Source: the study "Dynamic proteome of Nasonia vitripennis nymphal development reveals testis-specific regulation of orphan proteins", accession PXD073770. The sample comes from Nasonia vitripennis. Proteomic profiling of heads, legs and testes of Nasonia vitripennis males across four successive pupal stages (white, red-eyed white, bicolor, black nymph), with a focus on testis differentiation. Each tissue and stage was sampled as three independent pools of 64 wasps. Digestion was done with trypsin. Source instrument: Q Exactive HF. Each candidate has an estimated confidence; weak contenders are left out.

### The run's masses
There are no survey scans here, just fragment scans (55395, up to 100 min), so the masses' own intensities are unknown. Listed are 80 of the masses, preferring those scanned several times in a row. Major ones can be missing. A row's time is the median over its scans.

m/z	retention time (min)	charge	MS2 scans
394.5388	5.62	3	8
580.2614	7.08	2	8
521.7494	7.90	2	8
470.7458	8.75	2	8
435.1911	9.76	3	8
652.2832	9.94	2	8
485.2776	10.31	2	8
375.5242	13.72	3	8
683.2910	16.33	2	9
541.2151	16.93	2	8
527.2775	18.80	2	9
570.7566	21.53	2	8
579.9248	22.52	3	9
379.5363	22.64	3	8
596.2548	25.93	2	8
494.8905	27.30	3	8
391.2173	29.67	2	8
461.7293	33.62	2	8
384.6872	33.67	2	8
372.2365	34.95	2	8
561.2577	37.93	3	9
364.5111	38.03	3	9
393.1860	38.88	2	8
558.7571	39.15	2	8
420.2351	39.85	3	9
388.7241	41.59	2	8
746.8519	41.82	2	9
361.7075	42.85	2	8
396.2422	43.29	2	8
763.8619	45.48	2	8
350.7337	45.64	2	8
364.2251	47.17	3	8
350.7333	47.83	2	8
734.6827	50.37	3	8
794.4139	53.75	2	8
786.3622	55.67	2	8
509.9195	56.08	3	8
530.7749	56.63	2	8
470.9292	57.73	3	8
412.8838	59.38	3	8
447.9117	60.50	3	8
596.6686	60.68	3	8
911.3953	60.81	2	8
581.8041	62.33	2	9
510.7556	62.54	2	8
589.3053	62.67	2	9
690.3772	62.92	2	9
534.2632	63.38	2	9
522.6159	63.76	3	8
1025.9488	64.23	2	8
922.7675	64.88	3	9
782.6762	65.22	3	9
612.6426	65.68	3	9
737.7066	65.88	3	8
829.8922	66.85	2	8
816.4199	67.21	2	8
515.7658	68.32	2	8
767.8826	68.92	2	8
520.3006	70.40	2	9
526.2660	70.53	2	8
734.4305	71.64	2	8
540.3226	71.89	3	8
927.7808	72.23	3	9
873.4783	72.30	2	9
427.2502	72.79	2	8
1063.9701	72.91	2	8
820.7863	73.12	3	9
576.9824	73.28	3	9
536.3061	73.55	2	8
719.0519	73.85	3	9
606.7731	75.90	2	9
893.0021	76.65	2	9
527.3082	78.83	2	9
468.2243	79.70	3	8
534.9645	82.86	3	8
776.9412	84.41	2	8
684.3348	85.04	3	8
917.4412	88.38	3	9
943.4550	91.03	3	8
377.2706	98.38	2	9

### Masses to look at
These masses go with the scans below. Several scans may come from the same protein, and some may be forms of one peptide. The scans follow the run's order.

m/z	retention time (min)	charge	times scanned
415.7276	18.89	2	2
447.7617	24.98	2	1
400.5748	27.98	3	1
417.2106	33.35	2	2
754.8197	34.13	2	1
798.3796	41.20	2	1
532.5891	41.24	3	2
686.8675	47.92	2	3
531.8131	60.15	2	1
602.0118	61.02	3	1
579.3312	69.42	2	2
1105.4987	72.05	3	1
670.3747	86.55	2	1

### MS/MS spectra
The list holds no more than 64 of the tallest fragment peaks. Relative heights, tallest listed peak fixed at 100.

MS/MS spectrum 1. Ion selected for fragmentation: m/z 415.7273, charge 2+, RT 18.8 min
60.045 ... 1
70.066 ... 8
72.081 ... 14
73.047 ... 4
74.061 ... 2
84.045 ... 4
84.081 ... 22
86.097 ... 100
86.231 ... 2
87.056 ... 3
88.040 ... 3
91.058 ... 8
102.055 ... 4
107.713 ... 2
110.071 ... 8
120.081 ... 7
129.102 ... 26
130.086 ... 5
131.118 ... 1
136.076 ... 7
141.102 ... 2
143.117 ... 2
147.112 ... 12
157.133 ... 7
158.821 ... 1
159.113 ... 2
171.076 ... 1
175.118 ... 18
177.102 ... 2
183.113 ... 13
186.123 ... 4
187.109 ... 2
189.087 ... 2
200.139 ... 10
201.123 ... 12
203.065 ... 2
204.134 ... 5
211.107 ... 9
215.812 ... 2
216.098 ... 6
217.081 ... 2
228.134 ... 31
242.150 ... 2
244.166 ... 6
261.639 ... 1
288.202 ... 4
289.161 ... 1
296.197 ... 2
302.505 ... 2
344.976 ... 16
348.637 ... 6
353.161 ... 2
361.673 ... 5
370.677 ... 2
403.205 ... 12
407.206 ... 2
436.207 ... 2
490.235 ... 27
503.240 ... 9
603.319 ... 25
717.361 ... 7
Sequence: LNLSNNR
How sure: 0.99
Other candidates: -
Source protein: Uncharacterized protein (A0A7M7QQB5)
Peak labels:
m/z 86.097: immonium L/I
m/z 228.134: b2
m/z 490.235: y4
m/z 603.319: y5
m/z 175.118: y1
m/z 183.113: int. LS-H2O
m/z 403.205: y3
m/z 201.123: int. LS
m/z 200.139: a2
m/z 211.107: b2-NH3
m/z 717.361: y6
m/z 87.056: immonium N
m/z 60.045: immonium S
m/z 289.161: y2

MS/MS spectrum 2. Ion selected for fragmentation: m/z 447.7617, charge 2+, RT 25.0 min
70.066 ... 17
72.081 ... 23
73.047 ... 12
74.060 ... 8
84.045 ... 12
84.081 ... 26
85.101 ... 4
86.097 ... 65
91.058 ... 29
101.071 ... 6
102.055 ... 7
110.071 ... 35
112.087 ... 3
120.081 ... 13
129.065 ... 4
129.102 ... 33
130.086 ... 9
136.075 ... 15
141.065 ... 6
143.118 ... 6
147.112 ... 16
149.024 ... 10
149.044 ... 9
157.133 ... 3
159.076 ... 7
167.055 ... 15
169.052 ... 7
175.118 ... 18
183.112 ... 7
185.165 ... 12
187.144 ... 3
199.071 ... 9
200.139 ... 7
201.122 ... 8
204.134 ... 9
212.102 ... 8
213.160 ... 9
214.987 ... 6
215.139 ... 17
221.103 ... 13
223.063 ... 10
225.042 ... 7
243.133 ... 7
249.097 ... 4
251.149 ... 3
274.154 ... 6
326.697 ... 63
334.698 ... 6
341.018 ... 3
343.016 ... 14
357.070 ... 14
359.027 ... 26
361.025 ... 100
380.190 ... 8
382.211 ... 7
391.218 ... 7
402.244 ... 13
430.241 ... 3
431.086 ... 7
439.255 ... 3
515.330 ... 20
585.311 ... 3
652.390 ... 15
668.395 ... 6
Sequence: LEHLNIR
How sure: 0.98
Other candidates: -
Source protein: Uncharacterized protein (A0A7M7QQB5)
Peak labels:
m/z 86.097: immonium L/I
m/z 326.697: y5^2
m/z 110.071: immonium H
m/z 515.330: y4
m/z 175.118: y1
m/z 215.139: a2
m/z 652.390: y5
m/z 402.244: y3
m/z 84.045: immonium E-H2O
m/z 380.190: b3
m/z 391.218: y6^2
m/z 382.211: y6-H2O^2
m/z 102.055: immonium E
m/z 243.133: b2
m/z 112.087: immonium R-NH3

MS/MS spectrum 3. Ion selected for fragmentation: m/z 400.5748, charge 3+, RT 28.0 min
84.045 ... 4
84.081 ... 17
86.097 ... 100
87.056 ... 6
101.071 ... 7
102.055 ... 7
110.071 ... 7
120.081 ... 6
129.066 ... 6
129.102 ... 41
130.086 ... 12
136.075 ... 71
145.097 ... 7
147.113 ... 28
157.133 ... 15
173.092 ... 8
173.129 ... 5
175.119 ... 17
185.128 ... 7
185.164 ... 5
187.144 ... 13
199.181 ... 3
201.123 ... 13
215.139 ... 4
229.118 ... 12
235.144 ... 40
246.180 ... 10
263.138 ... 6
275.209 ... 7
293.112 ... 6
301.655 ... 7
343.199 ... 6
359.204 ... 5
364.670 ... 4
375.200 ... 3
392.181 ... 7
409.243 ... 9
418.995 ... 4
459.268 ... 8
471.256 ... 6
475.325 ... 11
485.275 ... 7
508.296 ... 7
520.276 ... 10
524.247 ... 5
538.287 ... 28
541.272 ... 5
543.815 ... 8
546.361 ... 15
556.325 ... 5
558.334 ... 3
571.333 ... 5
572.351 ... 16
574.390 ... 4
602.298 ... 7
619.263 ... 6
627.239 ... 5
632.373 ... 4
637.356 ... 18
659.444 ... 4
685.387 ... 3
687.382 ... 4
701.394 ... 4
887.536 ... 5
Sequence: IAGANNLASLKK
How sure: 0.99
Other candidates: -
Source protein: Uncharacterized protein (A0A7M7QQB5)
Peak labels:
m/z 86.097: immonium L/I
m/z 129.102: y1-H2O
m/z 147.113: y1
m/z 84.081: immonium K-NH3
m/z 546.361: y5
m/z 157.133: a2
m/z 130.086: y1-NH3
m/z 475.325: y4
m/z 543.815: y11^2
m/z 185.128: b2
m/z 275.209: y2
m/z 508.296: y10^2
m/z 87.056: immonium N
m/z 524.247: b6-NH3
m/z 541.272: b6
m/z 887.536: y8
m/z 659.444: y6

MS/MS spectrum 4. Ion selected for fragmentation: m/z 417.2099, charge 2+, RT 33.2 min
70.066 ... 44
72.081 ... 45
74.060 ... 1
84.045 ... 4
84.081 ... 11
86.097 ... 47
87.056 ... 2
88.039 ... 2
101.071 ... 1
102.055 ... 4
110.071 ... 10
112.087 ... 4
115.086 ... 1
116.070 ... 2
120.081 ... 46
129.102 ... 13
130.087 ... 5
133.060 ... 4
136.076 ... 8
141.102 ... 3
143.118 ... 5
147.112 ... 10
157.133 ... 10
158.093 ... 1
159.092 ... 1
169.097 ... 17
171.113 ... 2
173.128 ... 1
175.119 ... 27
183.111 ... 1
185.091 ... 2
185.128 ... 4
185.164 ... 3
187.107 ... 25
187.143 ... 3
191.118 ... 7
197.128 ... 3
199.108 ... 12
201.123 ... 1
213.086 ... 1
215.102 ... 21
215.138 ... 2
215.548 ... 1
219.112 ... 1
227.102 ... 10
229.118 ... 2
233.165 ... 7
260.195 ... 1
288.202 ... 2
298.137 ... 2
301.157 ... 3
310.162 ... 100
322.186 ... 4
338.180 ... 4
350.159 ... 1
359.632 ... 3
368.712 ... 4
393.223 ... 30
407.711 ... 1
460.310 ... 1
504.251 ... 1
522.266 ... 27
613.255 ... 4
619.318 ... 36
Sequence: VDPEAFR
How sure: 0.99
Other candidates: -
Source protein: Uncharacterized protein (A0A7M7QQB5)
Peak labels:
m/z 310.162: y5^2
m/z 120.081: immonium F
m/z 72.081: immonium V
m/z 70.066: immonium P
m/z 619.318: y5
m/z 393.223: y3
m/z 175.119: y1
m/z 522.266: y4
m/z 187.107: a2
m/z 215.102: b2
m/z 199.108: int. PE-CO
m/z 227.102: int. PE
m/z 191.118: int. AF-CO
m/z 84.045: immonium E-H2O
m/z 322.186: y2
m/z 102.055: immonium E
m/z 112.087: immonium R-NH3
m/z 301.157: y5-H2O^2
m/z 185.091: int. DP-CO
m/z 298.137: int. PEA
m/z 88.039: immonium D
m/z 219.112: int. AF
m/z 158.093: y1-NH3
m/z 504.251: y4-H2O
m/z 213.086: int. DP

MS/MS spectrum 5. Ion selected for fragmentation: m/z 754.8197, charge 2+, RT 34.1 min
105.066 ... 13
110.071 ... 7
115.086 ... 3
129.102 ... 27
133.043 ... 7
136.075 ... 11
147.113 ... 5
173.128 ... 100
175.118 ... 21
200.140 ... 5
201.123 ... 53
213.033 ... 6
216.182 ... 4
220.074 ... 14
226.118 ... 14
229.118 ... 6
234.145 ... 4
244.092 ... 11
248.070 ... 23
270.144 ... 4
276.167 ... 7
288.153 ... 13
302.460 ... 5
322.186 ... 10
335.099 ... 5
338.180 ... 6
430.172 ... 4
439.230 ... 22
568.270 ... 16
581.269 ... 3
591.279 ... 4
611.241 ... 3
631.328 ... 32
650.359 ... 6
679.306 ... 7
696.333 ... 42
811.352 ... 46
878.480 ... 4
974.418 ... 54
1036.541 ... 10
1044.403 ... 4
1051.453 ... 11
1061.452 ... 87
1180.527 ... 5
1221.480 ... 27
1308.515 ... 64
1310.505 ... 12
Sequence: SLSC[+57.0215]SYDQETYR
How sure: 0.99
Other candidates: -
Source protein: Uncharacterized protein (A0A7M7QQB5)
Peak labels:
m/z 173.128: a2
m/z 1061.452: y8
m/z 1308.515: y10
m/z 974.418: y7
m/z 201.123: b2
m/z 811.352: y6
m/z 696.333: y5
m/z 1221.480: y9
m/z 248.070: int. SC[+57.0215]
m/z 439.230: y3
m/z 175.118: y1
m/z 568.270: y4
m/z 220.074: int. SC[+57.0215]-CO
m/z 288.153: b3
m/z 244.092: int. DQ
m/z 136.075: immonium Y
m/z 679.306: y5-NH3
m/z 133.043: immonium C(cam)
m/z 338.180: y2
m/z 335.099: int. SC[+57.0215]S
m/z 270.144: b3-H2O
m/z 430.172: b4-H2O
m/z 611.241: y9^2

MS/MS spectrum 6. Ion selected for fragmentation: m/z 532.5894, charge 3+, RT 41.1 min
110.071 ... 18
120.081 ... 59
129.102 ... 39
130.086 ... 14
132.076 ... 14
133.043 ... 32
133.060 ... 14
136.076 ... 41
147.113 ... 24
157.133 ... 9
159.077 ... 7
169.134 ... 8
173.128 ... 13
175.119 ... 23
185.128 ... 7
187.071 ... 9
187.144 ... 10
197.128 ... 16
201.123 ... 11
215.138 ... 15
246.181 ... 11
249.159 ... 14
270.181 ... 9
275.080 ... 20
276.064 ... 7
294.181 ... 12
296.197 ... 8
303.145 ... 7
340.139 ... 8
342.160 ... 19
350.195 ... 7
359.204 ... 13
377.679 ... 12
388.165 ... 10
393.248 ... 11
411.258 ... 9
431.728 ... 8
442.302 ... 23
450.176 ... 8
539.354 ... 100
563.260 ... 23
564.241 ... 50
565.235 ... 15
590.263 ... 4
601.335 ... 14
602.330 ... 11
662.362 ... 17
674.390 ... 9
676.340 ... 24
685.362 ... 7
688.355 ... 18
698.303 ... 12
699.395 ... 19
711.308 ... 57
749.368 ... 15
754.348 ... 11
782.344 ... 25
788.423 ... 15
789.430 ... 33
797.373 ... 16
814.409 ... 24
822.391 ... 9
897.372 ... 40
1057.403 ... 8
Sequence: YREDFADC[+57.0215]PPVVK
How sure: 0.99
Other candidates: -
Source protein: Uncharacterized protein (A0A7M7H372)
Peak labels:
m/z 539.354: y5
m/z 120.081: immonium F
m/z 711.308: b5
m/z 564.241: b4
m/z 136.076: immonium Y
m/z 897.372: b7
m/z 129.102: y1-H2O
m/z 133.043: immonium C(cam)
m/z 782.344: b6
m/z 814.409: y7
m/z 147.113: y1
m/z 442.302: y4
m/z 197.128: int. PV
m/z 130.086: y1-NH3
m/z 173.128: y3^2
m/z 294.181: int. PPV
m/z 393.248: int. PPVV
m/z 754.348: a6
m/z 246.181: y2
m/z 187.071: int. AD
m/z 270.181: y5^2
m/z 1057.403: b8
m/z 169.134: int. PV-CO
m/z 296.197: int. PVV
m/z 276.064: int. DC[+57.0215]
m/z 350.195: y6^2
m/z 303.145: b2-NH3
m/z 159.077: int. AD-CO

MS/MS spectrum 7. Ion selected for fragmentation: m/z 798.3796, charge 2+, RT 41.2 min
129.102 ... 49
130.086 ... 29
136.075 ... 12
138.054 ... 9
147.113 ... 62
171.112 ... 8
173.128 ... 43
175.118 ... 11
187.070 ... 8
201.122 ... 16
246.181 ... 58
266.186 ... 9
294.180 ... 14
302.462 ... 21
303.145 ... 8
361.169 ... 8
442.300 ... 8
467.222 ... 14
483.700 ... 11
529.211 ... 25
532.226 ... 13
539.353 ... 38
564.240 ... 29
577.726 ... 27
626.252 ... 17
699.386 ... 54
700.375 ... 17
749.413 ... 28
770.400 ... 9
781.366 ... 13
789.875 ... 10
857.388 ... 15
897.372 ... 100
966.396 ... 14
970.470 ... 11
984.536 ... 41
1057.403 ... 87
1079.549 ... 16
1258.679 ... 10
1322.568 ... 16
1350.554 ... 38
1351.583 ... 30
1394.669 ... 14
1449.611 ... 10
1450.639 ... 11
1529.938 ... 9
The same neutral mass as scan 6, at another charge and at about the same time. Recurring here: scan 6's b4, b7, b8, y1, y2, y4 and y5.
Sequence: YREDFADC[+57.0215]PPVVK
How sure: 0.99
Other candidates: -
Source protein: Uncharacterized protein (A0A7M7H372)
Peak labels:
m/z 897.372: b7
m/z 1057.403: b8
m/z 147.113: y1
m/z 246.181: y2
m/z 699.386: y6
m/z 129.102: y1-H2O
m/z 539.353: y5
m/z 1350.554: b11
m/z 130.086: y1-NH3
m/z 564.240: b4
m/z 577.726: b9^2
m/z 529.211: b8^2
m/z 626.252: b10^2
m/z 294.180: int. PPV
m/z 136.075: immonium Y
m/z 789.875: prec-NH3^2
m/z 187.070: int. AD
m/z 303.145: b2-NH3
m/z 442.300: y4

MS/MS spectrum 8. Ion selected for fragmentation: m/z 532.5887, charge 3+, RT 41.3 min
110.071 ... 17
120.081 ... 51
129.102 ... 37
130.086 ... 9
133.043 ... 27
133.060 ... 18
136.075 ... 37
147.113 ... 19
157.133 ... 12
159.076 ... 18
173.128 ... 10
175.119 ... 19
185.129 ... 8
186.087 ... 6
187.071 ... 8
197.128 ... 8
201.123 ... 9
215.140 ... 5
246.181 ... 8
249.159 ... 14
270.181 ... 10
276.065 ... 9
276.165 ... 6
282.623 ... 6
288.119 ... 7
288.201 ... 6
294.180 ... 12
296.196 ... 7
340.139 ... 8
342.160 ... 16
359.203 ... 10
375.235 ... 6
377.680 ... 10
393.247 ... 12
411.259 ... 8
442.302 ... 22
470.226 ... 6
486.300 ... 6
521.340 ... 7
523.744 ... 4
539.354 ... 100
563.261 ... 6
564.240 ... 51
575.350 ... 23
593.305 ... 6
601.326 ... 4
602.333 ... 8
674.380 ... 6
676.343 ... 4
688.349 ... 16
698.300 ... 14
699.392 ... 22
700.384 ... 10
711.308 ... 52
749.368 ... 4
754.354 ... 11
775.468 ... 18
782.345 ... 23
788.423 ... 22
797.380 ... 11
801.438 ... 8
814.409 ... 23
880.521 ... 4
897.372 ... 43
Same neutral mass as scan 7, at another charge and at about the same time. The peaks in common include scan 7's b4, b7, y1, y2, y4 and y5.
Sequence: YREDFADC[+57.0215]PPVVK
How sure: 0.99
Other candidates: -
Source protein: Uncharacterized protein (A0A7M7H372)
Peak labels:
m/z 539.354: y5
m/z 711.308: b5
m/z 564.240: b4
m/z 120.081: immonium F
m/z 897.372: b7
m/z 129.102: y1-H2O
m/z 136.075: immonium Y
m/z 133.043: immonium C(cam)
m/z 814.409: y7
m/z 782.345: b6
m/z 442.302: y4
m/z 147.113: y1
m/z 159.076: int. AD-CO
m/z 393.247: int. PPVV
m/z 294.180: int. PPV
m/z 797.380: y7-NH3
m/z 754.354: a6
m/z 270.181: y5^2
m/z 173.128: y3^2
m/z 130.086: y1-NH3
m/z 276.065: int. DC[+57.0215]
m/z 246.181: y2
m/z 197.128: int. PV
m/z 187.071: int. AD
m/z 296.196: int. PVV
m/z 282.623: b4^2

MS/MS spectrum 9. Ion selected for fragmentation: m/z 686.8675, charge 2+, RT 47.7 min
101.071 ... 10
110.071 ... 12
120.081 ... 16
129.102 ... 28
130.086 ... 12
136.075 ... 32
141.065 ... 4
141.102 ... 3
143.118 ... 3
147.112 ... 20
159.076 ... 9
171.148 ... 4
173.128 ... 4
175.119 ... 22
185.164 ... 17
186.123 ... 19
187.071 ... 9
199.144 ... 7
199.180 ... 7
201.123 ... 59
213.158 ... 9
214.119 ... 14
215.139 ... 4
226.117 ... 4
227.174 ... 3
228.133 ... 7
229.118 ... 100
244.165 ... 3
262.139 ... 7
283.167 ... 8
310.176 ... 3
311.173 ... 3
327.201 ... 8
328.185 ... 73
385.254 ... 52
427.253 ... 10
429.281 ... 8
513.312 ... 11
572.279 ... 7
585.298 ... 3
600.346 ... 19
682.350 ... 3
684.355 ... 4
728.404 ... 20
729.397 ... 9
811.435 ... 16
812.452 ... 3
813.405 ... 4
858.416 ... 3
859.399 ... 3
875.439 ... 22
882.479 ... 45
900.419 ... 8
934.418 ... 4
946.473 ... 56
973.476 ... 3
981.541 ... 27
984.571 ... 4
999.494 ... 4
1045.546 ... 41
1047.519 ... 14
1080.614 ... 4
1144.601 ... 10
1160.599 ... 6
Sequence: DLVVAM[+15.9949]QSQPLR
How sure: 0.99
Other candidates: -
Source protein: Uncharacterized protein (A0A7M7H372)
Peak labels:
m/z 229.118: b2
m/z 328.185: b3
m/z 201.123: a2
m/z 946.473: y8
m/z 385.254: y3
m/z 882.479: y8-CH4SO
m/z 1045.546: y9
m/z 981.541: y9-CH4SO
m/z 875.439: y7
m/z 175.119: y1
m/z 728.404: y6
m/z 600.346: y5
m/z 185.164: int. LV-CO
m/z 811.435: y7-CH4SO
m/z 513.312: y4
m/z 1144.601: y10
m/z 101.071: immonium Q
m/z 427.253: b4
m/z 213.158: int. LV
m/z 199.144: int. VV
m/z 171.148: int. VV-CO
m/z 1080.614: y10-CH4SO
m/z 226.117: int. QP
m/z 310.176: b3-H2O
m/z 858.416: y7-NH3

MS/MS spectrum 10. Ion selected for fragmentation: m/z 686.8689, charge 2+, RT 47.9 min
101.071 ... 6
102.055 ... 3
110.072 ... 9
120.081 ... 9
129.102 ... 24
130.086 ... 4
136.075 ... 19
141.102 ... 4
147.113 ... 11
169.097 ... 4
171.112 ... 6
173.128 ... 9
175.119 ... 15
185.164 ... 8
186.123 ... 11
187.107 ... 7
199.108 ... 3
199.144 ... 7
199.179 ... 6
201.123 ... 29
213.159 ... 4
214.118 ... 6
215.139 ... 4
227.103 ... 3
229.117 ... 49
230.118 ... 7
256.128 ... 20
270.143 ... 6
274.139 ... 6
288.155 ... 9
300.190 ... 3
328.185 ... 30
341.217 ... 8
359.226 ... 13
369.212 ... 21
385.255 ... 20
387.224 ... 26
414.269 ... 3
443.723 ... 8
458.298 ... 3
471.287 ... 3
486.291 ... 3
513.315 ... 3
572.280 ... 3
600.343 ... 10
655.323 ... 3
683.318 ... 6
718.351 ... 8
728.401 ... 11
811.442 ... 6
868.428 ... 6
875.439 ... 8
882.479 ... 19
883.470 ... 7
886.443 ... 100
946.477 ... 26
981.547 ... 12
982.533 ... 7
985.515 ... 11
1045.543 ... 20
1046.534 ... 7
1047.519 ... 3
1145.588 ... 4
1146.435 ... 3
The same precursor as scan 9 and at about the same time. Shared peaks include that scan's y1, y3, y4, y5, y6, y7, y8 and y9.
Sequence: DLVVAM[+15.9949]QSQPLR
How sure: 0.99
Other candidates: -
Source protein: Uncharacterized protein (A0A7M7H372)
Peak labels:
m/z 229.117: b2
m/z 328.185: b3
m/z 201.123: a2
m/z 946.477: y8
m/z 385.255: y3
m/z 1045.543: y9
m/z 882.479: y8-CH4SO
m/z 175.119: y1
m/z 981.547: y9-CH4SO
m/z 728.401: y6
m/z 600.343: y5
m/z 875.439: y7
m/z 811.442: y7-CH4SO
m/z 101.071: immonium Q
m/z 300.190: a3
m/z 513.315: y4

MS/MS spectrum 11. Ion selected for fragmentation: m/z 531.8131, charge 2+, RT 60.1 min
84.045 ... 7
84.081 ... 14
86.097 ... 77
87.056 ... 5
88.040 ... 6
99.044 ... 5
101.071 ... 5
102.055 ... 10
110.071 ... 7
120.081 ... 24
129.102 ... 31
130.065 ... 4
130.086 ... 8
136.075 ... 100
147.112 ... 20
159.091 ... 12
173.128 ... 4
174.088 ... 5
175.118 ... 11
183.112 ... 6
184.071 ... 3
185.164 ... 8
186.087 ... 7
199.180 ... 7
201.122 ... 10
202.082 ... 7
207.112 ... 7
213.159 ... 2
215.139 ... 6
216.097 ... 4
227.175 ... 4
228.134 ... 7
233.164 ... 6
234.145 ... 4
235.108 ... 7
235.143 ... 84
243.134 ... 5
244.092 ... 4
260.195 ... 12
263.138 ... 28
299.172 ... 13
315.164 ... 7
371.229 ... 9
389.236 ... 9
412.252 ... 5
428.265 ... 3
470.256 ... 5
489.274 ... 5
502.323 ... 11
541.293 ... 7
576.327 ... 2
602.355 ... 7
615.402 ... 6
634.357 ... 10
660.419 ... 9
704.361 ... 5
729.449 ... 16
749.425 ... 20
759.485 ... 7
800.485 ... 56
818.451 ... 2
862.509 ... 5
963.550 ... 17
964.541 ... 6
Sequence: VYANIIELK
How sure: 0.99
Other candidates: -
Source protein: Uncharacterized protein (A0A7M7QQB5)
Peak labels:
m/z 136.075: immonium Y
m/z 235.143: a2
m/z 86.097: immonium L/I
m/z 800.485: y7
m/z 129.102: y1-H2O
m/z 263.138: b2
m/z 147.112: y1
m/z 963.550: y8
m/z 729.449: y6
m/z 84.081: immonium K-NH3
m/z 299.172: int. ANI
m/z 260.195: y2
m/z 502.323: y4
m/z 102.055: immonium E
m/z 371.229: y3-H2O
m/z 389.236: y3
m/z 130.086: y1-NH3
m/z 84.045: immonium E-H2O
m/z 228.134: int. NI
m/z 207.112: int. YA-CO
m/z 199.180: int. II-CO
m/z 186.087: int. AN
m/z 235.108: int. YA
m/z 215.139: int. IE-CO
m/z 615.402: y5
m/z 243.134: int. IE
m/z 87.056: immonium N
m/z 412.252: int. ANII
m/z 470.256: int. NIIE
m/z 227.175: int. II

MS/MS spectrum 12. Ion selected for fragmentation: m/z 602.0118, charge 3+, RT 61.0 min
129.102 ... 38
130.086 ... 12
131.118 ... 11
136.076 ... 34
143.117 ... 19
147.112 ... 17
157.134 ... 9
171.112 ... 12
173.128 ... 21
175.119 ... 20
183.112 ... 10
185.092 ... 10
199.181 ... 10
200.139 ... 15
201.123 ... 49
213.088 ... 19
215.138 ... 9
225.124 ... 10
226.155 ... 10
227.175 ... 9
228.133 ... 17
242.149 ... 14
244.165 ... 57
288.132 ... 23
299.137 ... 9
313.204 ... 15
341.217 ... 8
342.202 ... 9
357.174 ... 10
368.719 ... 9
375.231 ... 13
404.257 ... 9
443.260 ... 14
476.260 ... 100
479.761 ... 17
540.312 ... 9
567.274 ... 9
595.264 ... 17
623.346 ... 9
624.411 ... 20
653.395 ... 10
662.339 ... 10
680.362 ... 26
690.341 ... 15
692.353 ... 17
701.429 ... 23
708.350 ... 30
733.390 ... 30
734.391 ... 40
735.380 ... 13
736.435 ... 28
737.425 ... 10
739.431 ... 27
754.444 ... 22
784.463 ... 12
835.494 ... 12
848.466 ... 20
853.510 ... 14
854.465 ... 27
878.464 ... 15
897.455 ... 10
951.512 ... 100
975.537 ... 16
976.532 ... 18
Sequence: LSKNPLTVPDDGPLLPK
How sure: 0.99
Other candidates: -
Source protein: Uncharacterized protein (A0A7M7QQB5)
Peak labels:
m/z 951.512: y9
m/z 476.260: y9^2
m/z 244.165: y2
m/z 201.123: b2
m/z 129.102: y1-H2O
m/z 736.435: b7-H2O
m/z 854.465: y8
m/z 739.431: y7
m/z 754.444: b7
m/z 173.128: a2
m/z 624.411: y6
m/z 213.088: int. PD
m/z 147.112: y1
m/z 443.260: b4
m/z 853.510: b8
m/z 130.086: y1-NH3
m/z 835.494: b8-H2O
m/z 226.155: y2-H2O
m/z 199.181: int. LL-CO
m/z 183.112: b2-H2O
m/z 653.395: b6
m/z 185.092: int. PD-CO
m/z 368.719: b7-H2O^2
m/z 227.175: int. LL
m/z 540.312: b5
m/z 215.138: int. LT

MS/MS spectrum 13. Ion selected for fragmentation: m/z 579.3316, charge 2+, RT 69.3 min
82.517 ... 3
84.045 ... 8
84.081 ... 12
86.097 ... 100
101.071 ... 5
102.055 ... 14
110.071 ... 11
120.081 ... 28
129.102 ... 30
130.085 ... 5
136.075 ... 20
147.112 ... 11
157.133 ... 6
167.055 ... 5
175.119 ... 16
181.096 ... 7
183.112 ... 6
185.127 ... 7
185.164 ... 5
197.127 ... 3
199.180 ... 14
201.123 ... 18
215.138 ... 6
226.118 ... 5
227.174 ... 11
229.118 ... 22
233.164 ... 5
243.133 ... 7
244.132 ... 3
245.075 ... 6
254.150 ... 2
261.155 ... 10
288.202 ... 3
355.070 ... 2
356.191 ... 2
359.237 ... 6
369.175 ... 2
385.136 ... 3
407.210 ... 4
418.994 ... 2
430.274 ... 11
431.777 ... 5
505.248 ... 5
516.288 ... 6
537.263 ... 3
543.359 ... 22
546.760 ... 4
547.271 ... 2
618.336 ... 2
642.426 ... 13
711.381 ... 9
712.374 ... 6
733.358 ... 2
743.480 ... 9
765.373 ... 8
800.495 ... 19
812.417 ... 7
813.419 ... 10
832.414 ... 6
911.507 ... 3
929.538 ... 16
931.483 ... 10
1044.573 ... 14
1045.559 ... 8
Sequence: IDEGTVLAAIR
How sure: 0.99
Other candidates: -
Source protein: Uncharacterized protein (A0A7M7H372)
Peak labels:
m/z 86.097: immonium L/I
m/z 229.118: b2
m/z 543.359: y5
m/z 800.495: y8
m/z 201.123: a2
m/z 175.119: y1
m/z 929.538: y9
m/z 102.055: immonium E
m/z 1044.573: y10
m/z 642.426: y6
m/z 430.274: y4
m/z 743.480: y7
m/z 84.045: immonium E-H2O
m/z 185.127: int. LA
m/z 245.075: int. DE
m/z 157.133: int. LA-CO
m/z 359.237: y3
m/z 288.202: y2

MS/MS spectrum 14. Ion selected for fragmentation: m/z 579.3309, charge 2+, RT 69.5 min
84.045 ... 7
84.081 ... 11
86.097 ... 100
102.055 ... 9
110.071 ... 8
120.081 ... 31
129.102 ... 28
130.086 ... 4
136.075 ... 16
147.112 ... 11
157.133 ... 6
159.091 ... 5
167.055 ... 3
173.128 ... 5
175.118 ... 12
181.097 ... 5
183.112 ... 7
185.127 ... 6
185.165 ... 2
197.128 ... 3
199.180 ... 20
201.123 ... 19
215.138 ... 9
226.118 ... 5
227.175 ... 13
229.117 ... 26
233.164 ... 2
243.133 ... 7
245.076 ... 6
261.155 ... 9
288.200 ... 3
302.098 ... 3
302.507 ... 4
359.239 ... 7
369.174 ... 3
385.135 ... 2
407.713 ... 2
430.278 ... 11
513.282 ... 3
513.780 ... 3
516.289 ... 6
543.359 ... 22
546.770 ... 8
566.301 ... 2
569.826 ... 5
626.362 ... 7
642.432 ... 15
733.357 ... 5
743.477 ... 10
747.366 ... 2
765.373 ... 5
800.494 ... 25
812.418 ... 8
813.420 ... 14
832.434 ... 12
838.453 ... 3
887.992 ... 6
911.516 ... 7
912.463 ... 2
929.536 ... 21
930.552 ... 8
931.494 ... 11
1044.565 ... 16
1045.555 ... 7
Same precursor as scan 13 and at about the same time. Shared peaks include that scan's y3, y4, y5, y6, y7, y8, y9 and y10.
Sequence: IDEGTVLAAIR
How sure: 0.99
Other candidates: -
Source protein: Uncharacterized protein (A0A7M7H372)
Peak labels:
m/z 86.097: immonium L/I
m/z 229.117: b2
m/z 800.494: y8
m/z 543.359: y5
m/z 929.536: y9
m/z 201.123: a2
m/z 1044.565: y10
m/z 642.432: y6
m/z 175.118: y1
m/z 430.278: y4
m/z 743.477: y7
m/z 102.055: immonium E
m/z 359.239: y3
m/z 911.516: y9-H2O
m/z 84.045: immonium E-H2O
m/z 245.076: int. DE
m/z 185.127: int. LA
m/z 157.133: int. LA-CO
m/z 513.780: y10-H2O^2
m/z 302.098: int. DEG
m/z 288.200: y2

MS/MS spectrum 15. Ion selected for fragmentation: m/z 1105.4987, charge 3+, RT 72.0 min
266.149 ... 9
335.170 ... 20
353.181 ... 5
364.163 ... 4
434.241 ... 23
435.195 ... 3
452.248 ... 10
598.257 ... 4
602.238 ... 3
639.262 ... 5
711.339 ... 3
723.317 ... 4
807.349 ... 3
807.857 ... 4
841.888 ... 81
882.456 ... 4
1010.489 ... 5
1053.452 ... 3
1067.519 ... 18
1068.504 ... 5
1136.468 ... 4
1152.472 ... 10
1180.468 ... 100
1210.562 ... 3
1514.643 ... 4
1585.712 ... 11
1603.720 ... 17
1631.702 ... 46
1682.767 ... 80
Sequence: RDQDSSSSSTEPPASVPPYDEAEGLLYAC[+57.0215]GK isolated at M+1
How sure: 0.90
Other candidates: -
Source protein: Uncharacterized protein (A0A7M7H372)
Peak labels:
m/z 1180.468: b11
m/z 841.888: y15^2
m/z 1682.767: y15
m/z 1631.702: b16
m/z 1067.519: y20^2
m/z 1603.720: a16
m/z 1585.712: y14
m/z 452.248: int. PPASV
m/z 1152.472: b22^2
m/z 266.149: int. PPA
m/z 353.181: int. PPAS
m/z 639.262: b12^2
m/z 1010.489: y9
m/z 807.857: b16-NH3^2
m/z 598.257: y5
m/z 1514.643: b15-H2O
m/z 723.317: b14^2
m/z 364.163: y3
m/z 1210.562: y11
m/z 807.349: b16-H2O^2
m/z 435.195: y4
m/z 711.339: y6
m/z 602.238: b5

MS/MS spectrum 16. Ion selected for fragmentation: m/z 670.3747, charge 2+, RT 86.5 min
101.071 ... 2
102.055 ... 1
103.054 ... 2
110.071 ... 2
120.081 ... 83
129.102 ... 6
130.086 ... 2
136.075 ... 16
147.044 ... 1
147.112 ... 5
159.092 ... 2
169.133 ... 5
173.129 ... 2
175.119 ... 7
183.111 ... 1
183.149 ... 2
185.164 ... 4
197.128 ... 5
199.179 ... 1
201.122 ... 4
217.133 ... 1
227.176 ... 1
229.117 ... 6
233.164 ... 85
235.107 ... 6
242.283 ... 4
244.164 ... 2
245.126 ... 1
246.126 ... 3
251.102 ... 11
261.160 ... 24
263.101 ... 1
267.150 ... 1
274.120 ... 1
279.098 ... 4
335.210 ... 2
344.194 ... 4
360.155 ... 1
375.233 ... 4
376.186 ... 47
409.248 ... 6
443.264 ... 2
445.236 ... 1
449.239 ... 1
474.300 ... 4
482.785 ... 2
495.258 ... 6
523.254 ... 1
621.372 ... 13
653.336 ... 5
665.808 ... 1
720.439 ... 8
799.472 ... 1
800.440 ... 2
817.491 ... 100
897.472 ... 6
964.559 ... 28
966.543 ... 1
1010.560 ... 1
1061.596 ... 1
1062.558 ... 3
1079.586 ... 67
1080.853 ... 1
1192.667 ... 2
Sequence: FIDFPVFVISR
How sure: 0.99
Other candidates: -
Source protein: Uncharacterized protein (A0A7M7H372)
Peak labels:
m/z 817.491: y7
m/z 233.164: a2
m/z 120.081: immonium F
m/z 1079.586: y9
m/z 376.186: b3
m/z 964.559: y8
m/z 261.160: b2
m/z 621.372: y5
m/z 720.439: y6
m/z 175.119: y1
m/z 495.258: a4
m/z 229.117: int. ID
m/z 235.107: int. DF-CO
m/z 409.248: y7^2
m/z 197.128: int. PV
m/z 169.133: int. PV-CO
m/z 201.122: int. IS
m/z 344.194: int. FPV
m/z 375.233: y3
m/z 474.300: y4
m/z 1062.558: y9-NH3
m/z 443.264: int. PVFV
m/z 1192.667: y10
m/z 173.129: int. IS-CO
m/z 482.785: y8^2
m/z 245.126: y2-NH3
m/z 799.472: y7-H2O
m/z 263.101: int. DF
m/z 183.111: int. IS-H2O
m/z 360.155: int. DFP
m/z 523.254: b4

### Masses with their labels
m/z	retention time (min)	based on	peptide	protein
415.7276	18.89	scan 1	LNLSNNR	Uncharacterized protein (A0A7M7QQB5)
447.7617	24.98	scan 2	LEHLNIR	Uncharacterized protein (A0A7M7QQB5)
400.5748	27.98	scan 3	IAGANNLASLKK	Uncharacterized protein (A0A7M7QQB5)
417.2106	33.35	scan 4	VDPEAFR	Uncharacterized protein (A0A7M7QQB5)
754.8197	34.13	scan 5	SLSC[+57.0215]SYDQETYR	Uncharacterized protein (A0A7M7QQB5)
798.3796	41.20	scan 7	YREDFADC[+57.0215]PPVVK	Uncharacterized protein (A0A7M7H372)
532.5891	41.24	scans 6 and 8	YREDFADC[+57.0215]PPVVK	Uncharacterized protein (A0A7M7H372)
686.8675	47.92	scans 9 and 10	DLVVAM[+15.9949]QSQPLR	Uncharacterized protein (A0A7M7H372)
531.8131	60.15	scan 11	VYANIIELK	Uncharacterized protein (A0A7M7QQB5)
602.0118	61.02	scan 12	LSKNPLTVPDDGPLLPK	Uncharacterized protein (A0A7M7QQB5)
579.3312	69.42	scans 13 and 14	IDEGTVLAAIR	Uncharacterized protein (A0A7M7H372)
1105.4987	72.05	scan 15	RDQDSSSSSTEPPASVPPYDEAEGLLYAC[+57.0215]GK isolated at M+1	Uncharacterized protein (A0A7M7H372)
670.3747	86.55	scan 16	FIDFPVFVISR	Uncharacterized protein (A0A7M7H372)

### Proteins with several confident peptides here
- Scans 1, 2, 3, 4, 5, 11 and 12: 7 peptides of Uncharacterized protein (A0A7M7QQB5). These scans cover residues 139-145, 270-276, 488-513, 545-563 and 642-653 of its 694 residues.
- Scans 6, 7, 8, 9, 10, 13, 14, 15 and 16: 5 peptides of Uncharacterized protein (A0A7M7H372). These scans cover residues 45-57, 60-101, 111-122 and 236-246 of its 259 residues.